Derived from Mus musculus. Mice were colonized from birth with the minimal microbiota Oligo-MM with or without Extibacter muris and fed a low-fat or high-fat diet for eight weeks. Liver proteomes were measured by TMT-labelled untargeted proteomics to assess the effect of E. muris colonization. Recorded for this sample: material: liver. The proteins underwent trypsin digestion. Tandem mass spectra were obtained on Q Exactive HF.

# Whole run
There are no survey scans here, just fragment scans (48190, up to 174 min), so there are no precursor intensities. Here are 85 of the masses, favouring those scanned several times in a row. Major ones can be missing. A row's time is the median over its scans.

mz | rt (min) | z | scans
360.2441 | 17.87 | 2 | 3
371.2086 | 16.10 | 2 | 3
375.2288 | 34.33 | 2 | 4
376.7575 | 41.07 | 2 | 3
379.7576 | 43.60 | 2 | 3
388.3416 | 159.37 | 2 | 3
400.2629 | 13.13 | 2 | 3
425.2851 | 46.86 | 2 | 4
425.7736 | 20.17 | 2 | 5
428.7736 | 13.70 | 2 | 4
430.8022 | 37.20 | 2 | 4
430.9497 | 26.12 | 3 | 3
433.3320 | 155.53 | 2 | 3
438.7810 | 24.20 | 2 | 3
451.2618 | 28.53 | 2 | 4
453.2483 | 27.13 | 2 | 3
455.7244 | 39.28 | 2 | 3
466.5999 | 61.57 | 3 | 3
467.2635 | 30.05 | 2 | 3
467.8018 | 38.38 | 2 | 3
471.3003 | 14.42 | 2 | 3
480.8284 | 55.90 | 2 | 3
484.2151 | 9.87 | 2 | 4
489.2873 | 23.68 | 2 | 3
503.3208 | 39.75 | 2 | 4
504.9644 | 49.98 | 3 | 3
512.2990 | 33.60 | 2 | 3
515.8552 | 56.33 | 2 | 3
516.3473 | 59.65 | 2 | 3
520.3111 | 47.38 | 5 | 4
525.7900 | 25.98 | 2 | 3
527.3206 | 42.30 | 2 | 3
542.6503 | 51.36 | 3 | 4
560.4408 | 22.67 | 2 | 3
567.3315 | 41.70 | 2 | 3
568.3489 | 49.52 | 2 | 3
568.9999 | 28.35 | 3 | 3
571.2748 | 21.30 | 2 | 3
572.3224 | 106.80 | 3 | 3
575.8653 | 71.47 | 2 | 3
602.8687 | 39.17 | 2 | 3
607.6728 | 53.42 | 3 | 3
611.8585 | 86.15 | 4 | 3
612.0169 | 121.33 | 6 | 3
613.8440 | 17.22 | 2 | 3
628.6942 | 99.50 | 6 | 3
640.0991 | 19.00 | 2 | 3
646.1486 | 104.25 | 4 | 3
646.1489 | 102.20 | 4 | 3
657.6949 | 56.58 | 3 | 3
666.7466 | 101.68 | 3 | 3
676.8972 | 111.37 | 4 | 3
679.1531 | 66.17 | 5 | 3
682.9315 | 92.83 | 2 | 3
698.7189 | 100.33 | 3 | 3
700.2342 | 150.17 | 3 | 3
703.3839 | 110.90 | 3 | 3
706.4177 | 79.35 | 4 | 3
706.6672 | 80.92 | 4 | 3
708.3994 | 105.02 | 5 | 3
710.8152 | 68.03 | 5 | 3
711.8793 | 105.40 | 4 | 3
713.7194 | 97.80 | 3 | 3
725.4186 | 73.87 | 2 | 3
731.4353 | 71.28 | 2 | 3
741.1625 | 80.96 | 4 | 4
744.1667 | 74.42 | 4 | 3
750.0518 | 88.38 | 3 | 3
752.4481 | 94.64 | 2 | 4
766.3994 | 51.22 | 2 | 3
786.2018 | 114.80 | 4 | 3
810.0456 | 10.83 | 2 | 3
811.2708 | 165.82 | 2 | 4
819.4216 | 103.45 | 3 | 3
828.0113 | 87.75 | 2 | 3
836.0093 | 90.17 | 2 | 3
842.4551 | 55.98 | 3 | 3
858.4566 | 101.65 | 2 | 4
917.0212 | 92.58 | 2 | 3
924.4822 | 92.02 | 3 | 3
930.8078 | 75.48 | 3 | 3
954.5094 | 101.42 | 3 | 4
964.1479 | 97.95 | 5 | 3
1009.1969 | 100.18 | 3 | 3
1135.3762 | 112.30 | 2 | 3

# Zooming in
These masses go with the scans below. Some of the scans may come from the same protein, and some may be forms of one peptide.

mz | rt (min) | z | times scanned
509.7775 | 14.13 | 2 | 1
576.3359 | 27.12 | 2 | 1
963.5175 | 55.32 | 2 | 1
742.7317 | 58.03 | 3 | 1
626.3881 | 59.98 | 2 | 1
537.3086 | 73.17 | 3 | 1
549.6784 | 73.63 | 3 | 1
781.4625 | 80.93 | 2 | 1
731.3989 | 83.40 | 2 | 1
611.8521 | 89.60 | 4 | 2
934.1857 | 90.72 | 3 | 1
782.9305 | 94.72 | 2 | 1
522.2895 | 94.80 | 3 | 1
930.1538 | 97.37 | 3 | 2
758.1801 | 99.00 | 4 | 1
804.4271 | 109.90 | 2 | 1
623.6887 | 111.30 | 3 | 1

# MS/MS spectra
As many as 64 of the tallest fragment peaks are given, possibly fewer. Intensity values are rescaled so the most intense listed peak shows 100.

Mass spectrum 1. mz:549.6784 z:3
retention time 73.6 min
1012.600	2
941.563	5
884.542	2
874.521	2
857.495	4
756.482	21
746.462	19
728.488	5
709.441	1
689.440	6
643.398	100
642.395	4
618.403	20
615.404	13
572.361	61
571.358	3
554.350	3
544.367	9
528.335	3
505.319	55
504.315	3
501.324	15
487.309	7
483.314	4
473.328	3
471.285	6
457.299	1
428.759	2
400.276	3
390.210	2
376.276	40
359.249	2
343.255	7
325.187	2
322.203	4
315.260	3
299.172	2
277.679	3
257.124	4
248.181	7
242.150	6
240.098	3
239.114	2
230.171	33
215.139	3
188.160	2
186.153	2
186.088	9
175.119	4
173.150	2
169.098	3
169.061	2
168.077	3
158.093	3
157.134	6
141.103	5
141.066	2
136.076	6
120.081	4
Rank 1: [TMT6plex]-ISGRILSSVEK[TMT6plex] - 99%
Source protein: Neurobeachin like 1 (Nbeal1, E9PYP2)
Fragment assignments: intact tag at 230.171, a1 at 315.260, b1 at 343.255, y1-NH3 at 359.249, y1 at 376.276, b3 at 487.309, y2 at 505.319

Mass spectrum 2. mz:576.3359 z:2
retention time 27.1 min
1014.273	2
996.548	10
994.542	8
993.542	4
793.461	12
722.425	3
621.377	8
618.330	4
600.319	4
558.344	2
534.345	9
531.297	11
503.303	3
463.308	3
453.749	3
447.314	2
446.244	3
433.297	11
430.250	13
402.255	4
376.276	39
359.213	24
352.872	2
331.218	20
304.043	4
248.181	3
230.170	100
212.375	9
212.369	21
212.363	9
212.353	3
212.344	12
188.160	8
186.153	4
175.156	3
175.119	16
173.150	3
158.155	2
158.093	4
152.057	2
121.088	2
Rank 1: [TMT6plex]-EATSTGK[TMT6plex] - 99%
Source protein: PAT complex subunit CCDC47 (Ccdc47, Q9D024)
Fragment assignments: intact tag at 230.170, a1 at 331.218, b1 at 359.213, y1 at 376.276, a2 at 402.255, b2 at 430.250, y2 at 433.297, a3 at 503.303, b3 at 531.297, y3 at 534.345, b4-H2O at 600.319, b4 at 618.330, y4 at 621.377, y5 at 722.425, y6 at 793.461

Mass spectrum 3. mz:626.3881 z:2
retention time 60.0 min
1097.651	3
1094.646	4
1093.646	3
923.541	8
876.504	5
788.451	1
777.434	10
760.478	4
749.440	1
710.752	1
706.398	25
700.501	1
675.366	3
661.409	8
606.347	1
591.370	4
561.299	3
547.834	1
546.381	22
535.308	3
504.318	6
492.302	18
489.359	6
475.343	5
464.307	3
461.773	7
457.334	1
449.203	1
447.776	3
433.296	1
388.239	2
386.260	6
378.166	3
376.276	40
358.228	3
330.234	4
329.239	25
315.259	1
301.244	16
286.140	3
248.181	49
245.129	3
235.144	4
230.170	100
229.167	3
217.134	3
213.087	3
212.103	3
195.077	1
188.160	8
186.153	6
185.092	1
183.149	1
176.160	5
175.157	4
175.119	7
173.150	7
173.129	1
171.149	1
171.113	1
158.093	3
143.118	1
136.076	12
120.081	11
Rank 1: not identified

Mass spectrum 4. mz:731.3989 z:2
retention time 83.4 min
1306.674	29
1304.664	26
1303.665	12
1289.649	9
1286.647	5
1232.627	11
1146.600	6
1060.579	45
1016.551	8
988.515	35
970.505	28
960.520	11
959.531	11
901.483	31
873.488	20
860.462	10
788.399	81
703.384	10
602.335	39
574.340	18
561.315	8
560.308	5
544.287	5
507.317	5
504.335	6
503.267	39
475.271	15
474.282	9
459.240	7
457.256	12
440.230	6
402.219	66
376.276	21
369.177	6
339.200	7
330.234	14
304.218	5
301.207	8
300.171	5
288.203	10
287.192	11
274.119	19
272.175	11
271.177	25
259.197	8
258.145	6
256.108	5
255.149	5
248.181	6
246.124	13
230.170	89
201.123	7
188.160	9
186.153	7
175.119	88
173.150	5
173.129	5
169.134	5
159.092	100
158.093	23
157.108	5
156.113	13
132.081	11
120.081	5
Rank 1: [TMT6plex]-GDTVEGLSWLR - 99%
Source protein: Putative hydroxypyruvate isomerase (Hyi, Q8R1F5)
Fragment assignments: y1-H2O at 157.108, y1-NH3 at 158.093, immonium W at 159.092, TV-CO internal at 173.129, y1 at 175.119, TV internal at 201.123, intact tag at 230.170, SW-CO internal at 246.124, SW-H2O internal at 256.108, GLS internal at 258.145, a1 at 259.197, y2-NH3 at 271.177, WL-CO internal at 272.175, SW internal at 274.119, b1 at 287.192, y2 at 288.203, WL internal at 300.171, b2 at 402.219, y3-NH3 at 457.256, y3 at 474.282, a3 at 475.271, b3 at 503.267, y4-NH3 at 544.287, y4 at 561.315, a4 at 574.340, b4 at 602.335, b6 at 788.399, y7 at 860.462, a7 at 873.488, b7 at 901.483, y8 at 959.531, a8 at 960.520, b8-H2O at 970.505, b8 at 988.515, y9 at 1060.579

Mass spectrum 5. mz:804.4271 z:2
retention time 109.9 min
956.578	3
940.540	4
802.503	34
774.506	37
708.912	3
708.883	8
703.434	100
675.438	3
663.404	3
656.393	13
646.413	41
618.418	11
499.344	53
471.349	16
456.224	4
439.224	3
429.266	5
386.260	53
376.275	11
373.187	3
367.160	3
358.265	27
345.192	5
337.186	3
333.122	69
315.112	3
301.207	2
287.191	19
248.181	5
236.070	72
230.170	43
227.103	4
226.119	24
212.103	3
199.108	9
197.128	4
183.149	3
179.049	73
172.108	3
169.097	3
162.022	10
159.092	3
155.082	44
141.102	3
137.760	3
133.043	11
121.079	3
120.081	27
Rank 1: unidentified

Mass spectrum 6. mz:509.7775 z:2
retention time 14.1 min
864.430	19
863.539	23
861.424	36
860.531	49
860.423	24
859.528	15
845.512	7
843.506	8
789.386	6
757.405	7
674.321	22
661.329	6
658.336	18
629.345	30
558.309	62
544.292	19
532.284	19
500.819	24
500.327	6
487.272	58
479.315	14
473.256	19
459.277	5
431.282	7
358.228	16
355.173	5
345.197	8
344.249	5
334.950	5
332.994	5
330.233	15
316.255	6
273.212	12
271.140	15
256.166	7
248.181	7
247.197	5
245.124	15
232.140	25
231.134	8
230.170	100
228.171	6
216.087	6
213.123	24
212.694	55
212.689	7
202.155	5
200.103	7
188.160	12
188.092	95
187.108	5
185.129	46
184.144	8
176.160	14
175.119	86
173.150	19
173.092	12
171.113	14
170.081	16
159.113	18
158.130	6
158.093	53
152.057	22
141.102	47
Rank 1: [TMT6plex]-QEAAQSR - 95%
Source protein: PAT complex subunit CCDC47 (Ccdc47, Q9D024)
Fragment assignments: y1-NH3 at 158.093, y1 at 175.119, intact tag at 230.170, y2-NH3 at 245.124, AAQ internal at 271.140, a1 at 330.233, b1 at 358.228, a2 at 459.277, b2 at 487.272, y5 at 532.284, b3 at 558.309, b4 at 629.345, y6 at 661.329, b5 at 757.405

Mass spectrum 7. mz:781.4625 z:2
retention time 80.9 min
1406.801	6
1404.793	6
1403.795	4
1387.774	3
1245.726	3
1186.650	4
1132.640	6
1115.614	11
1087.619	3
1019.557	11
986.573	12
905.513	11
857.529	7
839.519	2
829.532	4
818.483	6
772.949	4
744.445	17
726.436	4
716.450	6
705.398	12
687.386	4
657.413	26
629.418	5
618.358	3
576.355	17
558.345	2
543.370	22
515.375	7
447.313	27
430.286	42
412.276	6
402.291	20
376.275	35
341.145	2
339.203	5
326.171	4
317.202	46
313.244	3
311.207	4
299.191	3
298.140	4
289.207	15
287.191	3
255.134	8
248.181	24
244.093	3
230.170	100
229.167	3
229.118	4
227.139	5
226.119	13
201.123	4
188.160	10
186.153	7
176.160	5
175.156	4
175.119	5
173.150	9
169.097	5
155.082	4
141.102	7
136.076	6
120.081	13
Rank 1: [TMT6plex]-SLLNSLEEAK[TMT6plex] - 99%
Source protein: Clusterin (Clu, Q06890)
Fragment assignments: SL internal at 201.123, intact tag at 230.170, a1 at 289.207, b1 at 317.202, y1 at 376.275, a2 at 402.291, b2-H2O at 412.276, b2 at 430.286, y2 at 447.313, a3 at 515.375, b3 at 543.370, y3-H2O at 558.345, y3 at 576.355, a4 at 629.418, b4 at 657.413, y4-H2O at 687.386, y4 at 705.398, a5 at 716.450, b5-H2O at 726.436, b5 at 744.445, precursor-NH3++ at 772.949, y5 at 818.483, a6 at 829.532, b6-H2O at 839.519, b6 at 857.529, y6 at 905.513, b7 at 986.573, y7 at 1019.557, a8 at 1087.619, b8 at 1115.614, y8 at 1132.640, b9 at 1186.650, y9 at 1245.726

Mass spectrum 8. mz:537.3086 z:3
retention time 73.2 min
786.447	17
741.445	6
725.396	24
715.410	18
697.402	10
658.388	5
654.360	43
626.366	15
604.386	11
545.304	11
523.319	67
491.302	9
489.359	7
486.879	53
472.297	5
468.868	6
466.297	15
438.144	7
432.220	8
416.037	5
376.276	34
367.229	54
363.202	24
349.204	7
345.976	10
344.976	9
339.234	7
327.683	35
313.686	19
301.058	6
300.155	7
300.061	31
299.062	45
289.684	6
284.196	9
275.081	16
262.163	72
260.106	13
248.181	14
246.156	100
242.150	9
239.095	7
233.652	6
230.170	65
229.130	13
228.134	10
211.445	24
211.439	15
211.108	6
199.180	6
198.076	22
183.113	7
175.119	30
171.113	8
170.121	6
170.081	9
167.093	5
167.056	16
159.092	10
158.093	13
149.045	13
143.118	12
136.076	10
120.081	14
Rank 1: [TMT6plex]-HVGMAVAGLLADAR - 99%
Source protein: Proteasome subunit alpha type-3 (Psma3, O70435)
Fragment assignments: AV-CO internal at 143.118, y1-NH3 at 158.093, AV internal at 171.113, y1 at 175.119, VAG internal at 228.134, y2-NH3 at 229.130, intact tag at 230.170, b2++ at 233.652, AVA internal at 242.150, y2 at 246.156, GMA internal at 260.106, b3++ at 262.163, GLL internal at 284.196, LAD internal at 300.155, b4++ at 327.683, a1 at 339.234, y7-H2O++ at 349.204, b5++ at 363.202, b1 at 367.229, y4 at 432.220, b2 at 466.297, b3 at 523.319, y5 at 545.304, a4 at 626.366, b4 at 654.360, y6 at 658.388, y7-H2O at 697.402, y7 at 715.410, b5 at 725.396, y8 at 786.447

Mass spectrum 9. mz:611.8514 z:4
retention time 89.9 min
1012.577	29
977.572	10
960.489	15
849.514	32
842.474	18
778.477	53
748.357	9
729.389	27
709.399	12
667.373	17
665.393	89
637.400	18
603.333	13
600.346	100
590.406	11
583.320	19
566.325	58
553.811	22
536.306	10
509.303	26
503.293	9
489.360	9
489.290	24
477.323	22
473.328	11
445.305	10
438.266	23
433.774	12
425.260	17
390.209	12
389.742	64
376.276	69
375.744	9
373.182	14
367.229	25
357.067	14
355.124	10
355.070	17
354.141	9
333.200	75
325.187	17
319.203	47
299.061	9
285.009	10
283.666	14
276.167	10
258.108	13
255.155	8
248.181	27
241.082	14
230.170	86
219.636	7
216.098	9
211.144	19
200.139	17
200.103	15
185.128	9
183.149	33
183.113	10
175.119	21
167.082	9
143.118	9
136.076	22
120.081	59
Rank 1: [TMT6plex]-HAAGVLAQENLVGLLEPINTR - 99%
Source protein: Putative hydroxypyruvate isomerase (Hyi, Q8R1F5)
Fragment assignments: y1 at 175.119, PI-CO internal at 183.149, LA internal at 185.128, AQ internal at 200.103, PI internal at 211.144, NT internal at 216.098, b2++ at 219.636, intact tag at 230.170, b3++ at 255.155, QE internal at 258.108, y2 at 276.167, b4++ at 283.666, PIN internal at 325.187, b5++ at 333.200, b1 at 367.229, y3-NH3 at 373.182, b6++ at 389.742, y3 at 390.209, b7++ at 425.260, b2 at 438.266, b8++ at 489.290, y4 at 503.293, b3 at 509.303, b9++ at 553.811, b4 at 566.325, y5-NH3 at 583.320, y5 at 600.346, a5 at 637.400, b5 at 665.393, b11++ at 667.373, y6 at 729.389, b6 at 778.477, y7 at 842.474, b7 at 849.514, b8 at 977.572, y9 at 1012.577

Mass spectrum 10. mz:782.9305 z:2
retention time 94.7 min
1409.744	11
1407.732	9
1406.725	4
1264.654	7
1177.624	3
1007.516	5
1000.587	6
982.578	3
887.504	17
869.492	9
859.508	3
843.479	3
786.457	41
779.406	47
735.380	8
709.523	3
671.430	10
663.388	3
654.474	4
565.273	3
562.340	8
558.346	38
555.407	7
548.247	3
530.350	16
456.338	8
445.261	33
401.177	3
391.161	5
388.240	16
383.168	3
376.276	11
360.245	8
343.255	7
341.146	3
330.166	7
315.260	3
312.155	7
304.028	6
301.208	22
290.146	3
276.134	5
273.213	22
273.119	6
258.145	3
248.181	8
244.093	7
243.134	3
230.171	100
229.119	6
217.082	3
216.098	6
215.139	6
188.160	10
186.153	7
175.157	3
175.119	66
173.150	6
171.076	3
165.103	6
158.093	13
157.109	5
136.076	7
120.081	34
Rank 1: [TMT6plex]-ASGIIDTLFQDR - 99%
Source protein: Clusterin (Clu, Q06890)
Fragment assignments: immonium F at 120.081, y1-H2O at 157.109, y1-NH3 at 158.093, y1 at 175.119, TL internal at 215.139, QD-CO internal at 216.098, DT internal at 217.082, ID internal at 229.119, intact tag at 230.171, QD internal at 244.093, SGI internal at 258.145, y2-NH3 at 273.119, a1 at 273.213, FQ internal at 276.134, y2 at 290.146, b1 at 301.208, IDT-H2O internal at 312.155, IDT internal at 330.166, a2 at 360.245, b2 at 388.240, FQD internal at 391.161, y3-NH3 at 401.177, b3 at 445.261, a4 at 530.350, y4-NH3 at 548.247, b4 at 558.346, y4 at 565.273, b5 at 671.430, y6 at 779.406, b6 at 786.457, a7 at 859.508, b7-H2O at 869.492, b7 at 887.504, b8-H2O at 982.578, b8 at 1000.587, y8 at 1007.516, y10 at 1177.624, y11 at 1264.654

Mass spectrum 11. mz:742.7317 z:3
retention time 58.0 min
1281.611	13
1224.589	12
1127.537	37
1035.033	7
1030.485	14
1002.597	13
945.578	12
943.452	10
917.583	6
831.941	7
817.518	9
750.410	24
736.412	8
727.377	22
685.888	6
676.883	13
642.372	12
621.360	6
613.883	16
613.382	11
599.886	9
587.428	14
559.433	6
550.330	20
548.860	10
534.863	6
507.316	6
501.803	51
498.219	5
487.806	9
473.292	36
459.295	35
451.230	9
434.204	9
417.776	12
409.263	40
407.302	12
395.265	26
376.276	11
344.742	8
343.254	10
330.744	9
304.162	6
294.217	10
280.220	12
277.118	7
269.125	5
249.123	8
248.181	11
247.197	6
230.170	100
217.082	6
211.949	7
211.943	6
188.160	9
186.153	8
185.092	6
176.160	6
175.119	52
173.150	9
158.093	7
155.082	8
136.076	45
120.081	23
Rank 1: [TMT6plex]-K[TMT6plex]TEQGPPSSEYIFER - 99%
Source protein: Ornithine aminotransferase, mitochondrial (Oat, P29758)
Fragment assignments: immonium F at 120.081, immonium Y at 136.076, GP internal at 155.082, y1-NH3 at 158.093, y1 at 175.119, PS internal at 185.092, SE internal at 217.082, intact tag at 230.170, FE-CO internal at 249.123, FE internal at 277.118, b1++ at 294.217, y2 at 304.162, b2++ at 344.742, b3++ at 409.263, y3-NH3 at 434.204, y3 at 451.230, b4++ at 473.292, PPSSE internal at 498.219, b5++ at 501.803, b6++ at 550.330, a1 at 559.433, b1 at 587.428, b8++ at 642.372, b9-H2O++ at 676.883, b9++ at 685.888, y5 at 727.377, b10++ at 750.410, b3 at 817.518, b11++ at 831.941, a4 at 917.583, y7 at 943.452, b4 at 945.578, b5 at 1002.597, y8 at 1030.485, y9 at 1127.537, y10 at 1224.589, y11 at 1281.611

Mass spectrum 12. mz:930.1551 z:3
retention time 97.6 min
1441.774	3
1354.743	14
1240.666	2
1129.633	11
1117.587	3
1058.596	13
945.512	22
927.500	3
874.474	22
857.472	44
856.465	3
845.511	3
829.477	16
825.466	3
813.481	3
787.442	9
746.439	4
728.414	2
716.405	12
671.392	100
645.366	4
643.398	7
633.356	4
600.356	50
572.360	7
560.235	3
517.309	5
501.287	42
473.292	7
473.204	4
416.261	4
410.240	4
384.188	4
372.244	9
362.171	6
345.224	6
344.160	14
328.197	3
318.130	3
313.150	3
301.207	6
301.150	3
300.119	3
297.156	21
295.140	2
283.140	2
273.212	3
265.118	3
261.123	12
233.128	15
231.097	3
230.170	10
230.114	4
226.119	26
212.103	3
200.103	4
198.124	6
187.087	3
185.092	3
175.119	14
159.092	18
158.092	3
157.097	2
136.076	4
Rank 1: [TMT6plex]-AAEVAWPYTESPQALASAAQTAGLR - 99%
Source protein: Putative hydroxypyruvate isomerase (Hyi, Q8R1F5)
Fragment assignments: immonium Y at 136.076, SP-CO internal at 157.097, y1-NH3 at 158.092, immonium W at 159.092, y1 at 175.119, SP internal at 185.092, PQ-CO internal at 198.124, QA internal at 200.103, QT-H2O internal at 212.103, PQ internal at 226.119, QT internal at 230.114, intact tag at 230.170, TE internal at 231.097, PY-CO internal at 233.128, PY internal at 261.123, YT internal at 265.118, a1 at 273.212, AQT-H2O internal at 283.140, SPQ-H2O internal at 295.140, PQA internal at 297.156, TES-H2O internal at 300.119, AQT internal at 301.150, b1 at 301.207, SPQ internal at 313.150, TES internal at 318.130, y3-NH3 at 328.197, PYT-H2O internal at 344.160, y3 at 345.224, PYT internal at 362.171, b2 at 372.244, SPQA internal at 384.188, PQAL internal at 410.240, y4 at 416.261, a3 at 473.292, b3 at 501.287, y5 at 517.309, a4 at 572.360, b4 at 600.356, a5 at 643.398, y6 at 645.366, b5 at 671.392, y7 at 716.405, y8 at 787.442, a6 at 829.477, y9-H2O at 856.465, b6 at 857.472, y9 at 874.474, y10-H2O at 927.500, y10 at 945.512, y11 at 1058.596, b8 at 1117.587, y12 at 1129.633, y13-NH3 at 1240.666, y14 at 1354.743, y15 at 1441.774

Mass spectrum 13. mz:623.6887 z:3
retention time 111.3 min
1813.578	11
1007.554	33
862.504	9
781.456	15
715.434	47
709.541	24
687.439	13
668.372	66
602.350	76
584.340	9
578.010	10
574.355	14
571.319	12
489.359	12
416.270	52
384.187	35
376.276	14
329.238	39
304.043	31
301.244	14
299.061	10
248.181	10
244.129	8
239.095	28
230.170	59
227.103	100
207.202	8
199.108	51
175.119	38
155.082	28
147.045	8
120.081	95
Rank 1: [TMT6plex]-VSWLFPELPGLPER - 99%
Source protein: Putative hydroxypyruvate isomerase (Hyi, Q8R1F5)
Fragment assignments: immonium F at 120.081, PG internal at 155.082, y1 at 175.119, PE-CO internal at 199.108, PE internal at 227.103, intact tag at 230.170, a1 at 301.244, b1 at 329.238, y3-NH3 at 384.187, b2 at 416.270, y5 at 571.319, a3 at 574.355, b3-H2O at 584.340, b3 at 602.350, y6 at 668.372, a4 at 687.439, b4 at 715.434, y7 at 781.456, b5 at 862.504, y9 at 1007.554

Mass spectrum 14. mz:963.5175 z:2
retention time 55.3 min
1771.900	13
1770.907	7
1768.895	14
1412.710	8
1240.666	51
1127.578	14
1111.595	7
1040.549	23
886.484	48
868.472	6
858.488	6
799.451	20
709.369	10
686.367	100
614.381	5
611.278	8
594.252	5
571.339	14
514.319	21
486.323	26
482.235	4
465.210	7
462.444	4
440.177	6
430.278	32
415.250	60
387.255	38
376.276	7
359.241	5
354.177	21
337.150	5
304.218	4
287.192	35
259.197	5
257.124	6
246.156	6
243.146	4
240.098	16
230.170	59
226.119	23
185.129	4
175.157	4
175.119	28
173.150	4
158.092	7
Rank 1: [TMT6plex]-GQVGDLSPQQQEALAR - 99%
Source protein: SEC14-like protein 4 (Sec14l4, Q8R0F9)
Fragment assignments: y1-NH3 at 158.092, y1 at 175.119, AL internal at 185.129, PQ internal at 226.119, intact tag at 230.170, y2 at 246.156, QQ internal at 257.124, a1 at 259.197, b1 at 287.192, PQQ internal at 354.177, y3 at 359.241, a2 at 387.255, b2 at 415.250, y4 at 430.278, PQQQ internal at 482.235, a3 at 486.323, b3 at 514.319, b4 at 571.339, PQQQE internal at 611.278, b5 at 686.367, b6 at 799.451, a7 at 858.488, b7-H2O at 868.472, b7 at 886.484, y9 at 1040.549, b9 at 1111.595, y10 at 1127.578, y11 at 1240.666, y13 at 1412.710

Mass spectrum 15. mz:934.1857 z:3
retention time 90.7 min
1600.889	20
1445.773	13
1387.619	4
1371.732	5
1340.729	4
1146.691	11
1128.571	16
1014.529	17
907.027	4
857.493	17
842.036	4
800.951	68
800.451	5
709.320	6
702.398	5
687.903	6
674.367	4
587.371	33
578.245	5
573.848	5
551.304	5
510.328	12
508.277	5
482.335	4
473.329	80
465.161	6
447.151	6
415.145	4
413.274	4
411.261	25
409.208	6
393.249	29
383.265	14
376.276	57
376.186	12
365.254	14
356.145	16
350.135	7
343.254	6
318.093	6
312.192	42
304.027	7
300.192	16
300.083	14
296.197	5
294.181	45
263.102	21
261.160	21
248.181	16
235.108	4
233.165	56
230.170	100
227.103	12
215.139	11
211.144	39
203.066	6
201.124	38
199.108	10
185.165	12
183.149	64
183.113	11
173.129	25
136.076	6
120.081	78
Rank 1: LFDSDPITVVLPEEVSK[TMT6plex]DNPK[TMT6plex] - 99%
Source protein: Clusterin (Clu, Q06890)
Fragment assignments: immonium F at 120.081, intact tag at 230.170, a2 at 233.165, b2 at 261.160, PIT-H2O internal at 294.181, DSD-H2O internal at 300.083, TVV internal at 300.192, PIT internal at 312.192, DSD internal at 318.093, FDS internal at 350.135, PEE internal at 356.145, b3 at 376.186, y1 at 376.276, PITV internal at 411.261, ITVV internal at 413.274, DSDP internal at 415.145, FDSD internal at 465.161, y2 at 473.329, PITVV internal at 510.328, y6++ at 573.848, b5 at 578.245, y3 at 587.371, SK[TMT6plex]DN internal at 674.367, y8++ at 687.903, y4 at 702.398, y10++ at 800.951, y11++ at 857.493, y12++ at 907.027, y6 at 1146.691, y10 at 1600.889

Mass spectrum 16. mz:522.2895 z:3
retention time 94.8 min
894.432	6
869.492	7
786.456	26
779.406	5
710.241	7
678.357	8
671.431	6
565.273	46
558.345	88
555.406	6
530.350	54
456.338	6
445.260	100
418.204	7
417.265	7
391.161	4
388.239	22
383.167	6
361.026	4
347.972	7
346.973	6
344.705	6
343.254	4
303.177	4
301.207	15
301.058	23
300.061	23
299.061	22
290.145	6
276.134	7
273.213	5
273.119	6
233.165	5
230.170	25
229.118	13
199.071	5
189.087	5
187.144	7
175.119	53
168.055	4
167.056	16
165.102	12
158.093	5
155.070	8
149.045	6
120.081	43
Same neutral mass as scan 10, at another charge and at about the same time. The peaks in common include that scan's b3, b4, b5, b6, y1, y2, y4 and y6.
Rank 1: [TMT6plex]-ASGIIDTLFQDR - 99%
Source protein: Clusterin (Clu, Q06890)
Fragment assignments: immonium F at 120.081, y1-NH3 at 158.093, y1 at 175.119, ID internal at 229.118, intact tag at 230.170, y2-NH3 at 273.119, a1 at 273.213, FQ internal at 276.134, y2 at 290.145, b1 at 301.207, b2 at 388.239, FQD internal at 391.161, a3 at 417.265, y3 at 418.204, b3 at 445.260, a4 at 530.350, b4 at 558.345, y4 at 565.273, b5 at 671.431, y5 at 678.357, y6 at 779.406, b6 at 786.456, b7-H2O at 869.492, y7 at 894.432

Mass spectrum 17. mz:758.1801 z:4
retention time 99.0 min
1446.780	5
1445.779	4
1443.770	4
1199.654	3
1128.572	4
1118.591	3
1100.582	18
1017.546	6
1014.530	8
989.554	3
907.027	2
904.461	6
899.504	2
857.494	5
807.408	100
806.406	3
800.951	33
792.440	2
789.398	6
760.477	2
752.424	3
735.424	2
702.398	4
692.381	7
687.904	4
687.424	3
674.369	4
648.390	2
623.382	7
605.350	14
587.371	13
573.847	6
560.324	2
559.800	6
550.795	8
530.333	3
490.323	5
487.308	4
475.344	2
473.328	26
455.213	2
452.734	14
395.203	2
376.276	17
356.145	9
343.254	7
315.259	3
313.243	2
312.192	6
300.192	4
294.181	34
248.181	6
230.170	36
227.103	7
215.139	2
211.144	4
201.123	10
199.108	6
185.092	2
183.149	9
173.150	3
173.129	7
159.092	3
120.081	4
Against scan 15, this peptide measures about 229.16 Da heavier. The peaks in common include that scan's y2, y3, y4, y6++, y8++, y10++, y11++ and y12++. Moved by the same mass: that scan's b2 to 490.323, b3 to 605.350, b5 to 807.408.
Rank 1: [TMT6plex]-LFDSDPITVVLPEEVSK[TMT6plex]DNPK[TMT6plex] - 99%
Source protein: Clusterin (Clu, Q06890)
Fragment assignments: immonium F at 120.081, TV-CO internal at 173.129, PI-CO internal at 183.149, PE-CO internal at 199.108, TV internal at 201.123, PI internal at 211.144, IT internal at 215.139, PE internal at 227.103, intact tag at 230.170, PIT-H2O internal at 294.181, TVV internal at 300.192, PIT internal at 312.192, a1 at 315.259, b1 at 343.254, PEE internal at 356.145, y1 at 376.276, PEEV internal at 455.213, y2 at 473.328, b2 at 490.323, y5++ at 530.333, SK[TMT6plex]D internal at 560.324, y6++ at 573.847, y3 at 587.371, b3 at 605.350, y7++ at 623.382, b4-H2O at 674.369, y8++ at 687.904, b4 at 692.381, y4 at 702.398, y9++ at 752.424, b5-H2O at 789.398, y10-NH3++ at 792.440, y10++ at 800.951, b5 at 807.408, y11++ at 857.494, PEEVSK[TMT6plex] internal at 899.504, b6 at 904.461, y12++ at 907.027, a7 at 989.554, b7 at 1017.546, b8-H2O at 1100.582, b8 at 1118.591, b9-H2O at 1199.654

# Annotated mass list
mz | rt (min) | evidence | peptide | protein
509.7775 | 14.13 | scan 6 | [TMT6plex]-QEAAQSR | Ccdc47
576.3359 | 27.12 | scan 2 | [TMT6plex]-EATSTGK[TMT6plex] | Ccdc47
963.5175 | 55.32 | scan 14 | [TMT6plex]-GQVGDLSPQQQEALAR | Sec14l4
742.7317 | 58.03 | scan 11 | [TMT6plex]-K[TMT6plex]TEQGPPSSEYIFER | Oat
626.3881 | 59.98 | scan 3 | unlabelled | -
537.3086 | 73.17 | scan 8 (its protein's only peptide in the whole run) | [TMT6plex]-HVGMAVAGLLADAR | Psma3 (rests on one peptide)
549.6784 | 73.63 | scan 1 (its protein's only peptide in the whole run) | [TMT6plex]-ISGRILSSVEK[TMT6plex] | Nbeal1 (rests on one peptide)
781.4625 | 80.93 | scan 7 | [TMT6plex]-SLLNSLEEAK[TMT6plex] | Clu
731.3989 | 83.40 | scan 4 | [TMT6plex]-GDTVEGLSWLR | Hyi
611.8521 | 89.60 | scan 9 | [TMT6plex]-HAAGVLAQENLVGLLEPINTR | Hyi
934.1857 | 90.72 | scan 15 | LFDSDPITVVLPEEVSK[TMT6plex]DNPK[TMT6plex] | Clu
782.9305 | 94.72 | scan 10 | [TMT6plex]-ASGIIDTLFQDR | Clu
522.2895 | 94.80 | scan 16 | [TMT6plex]-ASGIIDTLFQDR | Clu
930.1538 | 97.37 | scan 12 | [TMT6plex]-AAEVAWPYTESPQALASAAQTAGLR | Hyi
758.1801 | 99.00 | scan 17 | [TMT6plex]-LFDSDPITVVLPEEVSK[TMT6plex]DNPK[TMT6plex] | Clu
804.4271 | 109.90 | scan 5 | unlabelled | -
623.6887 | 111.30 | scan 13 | [TMT6plex]-VSWLFPELPGLPER | Hyi

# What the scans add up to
- Scans 2 and 6: 2 peptides of PAT complex subunit CCDC47 (Ccdc47, Q9D024). These scans cover residues 190-196 and 426-432 of its 483 residues.
- Scans 4, 9, 12 and 13: 4 peptides of Putative hydroxypyruvate isomerase (Hyi, Q8R1F5). These scans cover residues 10-23, 34-58, 135-155 and 254-264 of its 277 residues.
- Scans 7, 10, 15, 16 and 17: 3 peptides of Clusterin (Clu, Q06890). These scans cover residues 68-77, 182-193 and 408-428 of its 448 residues.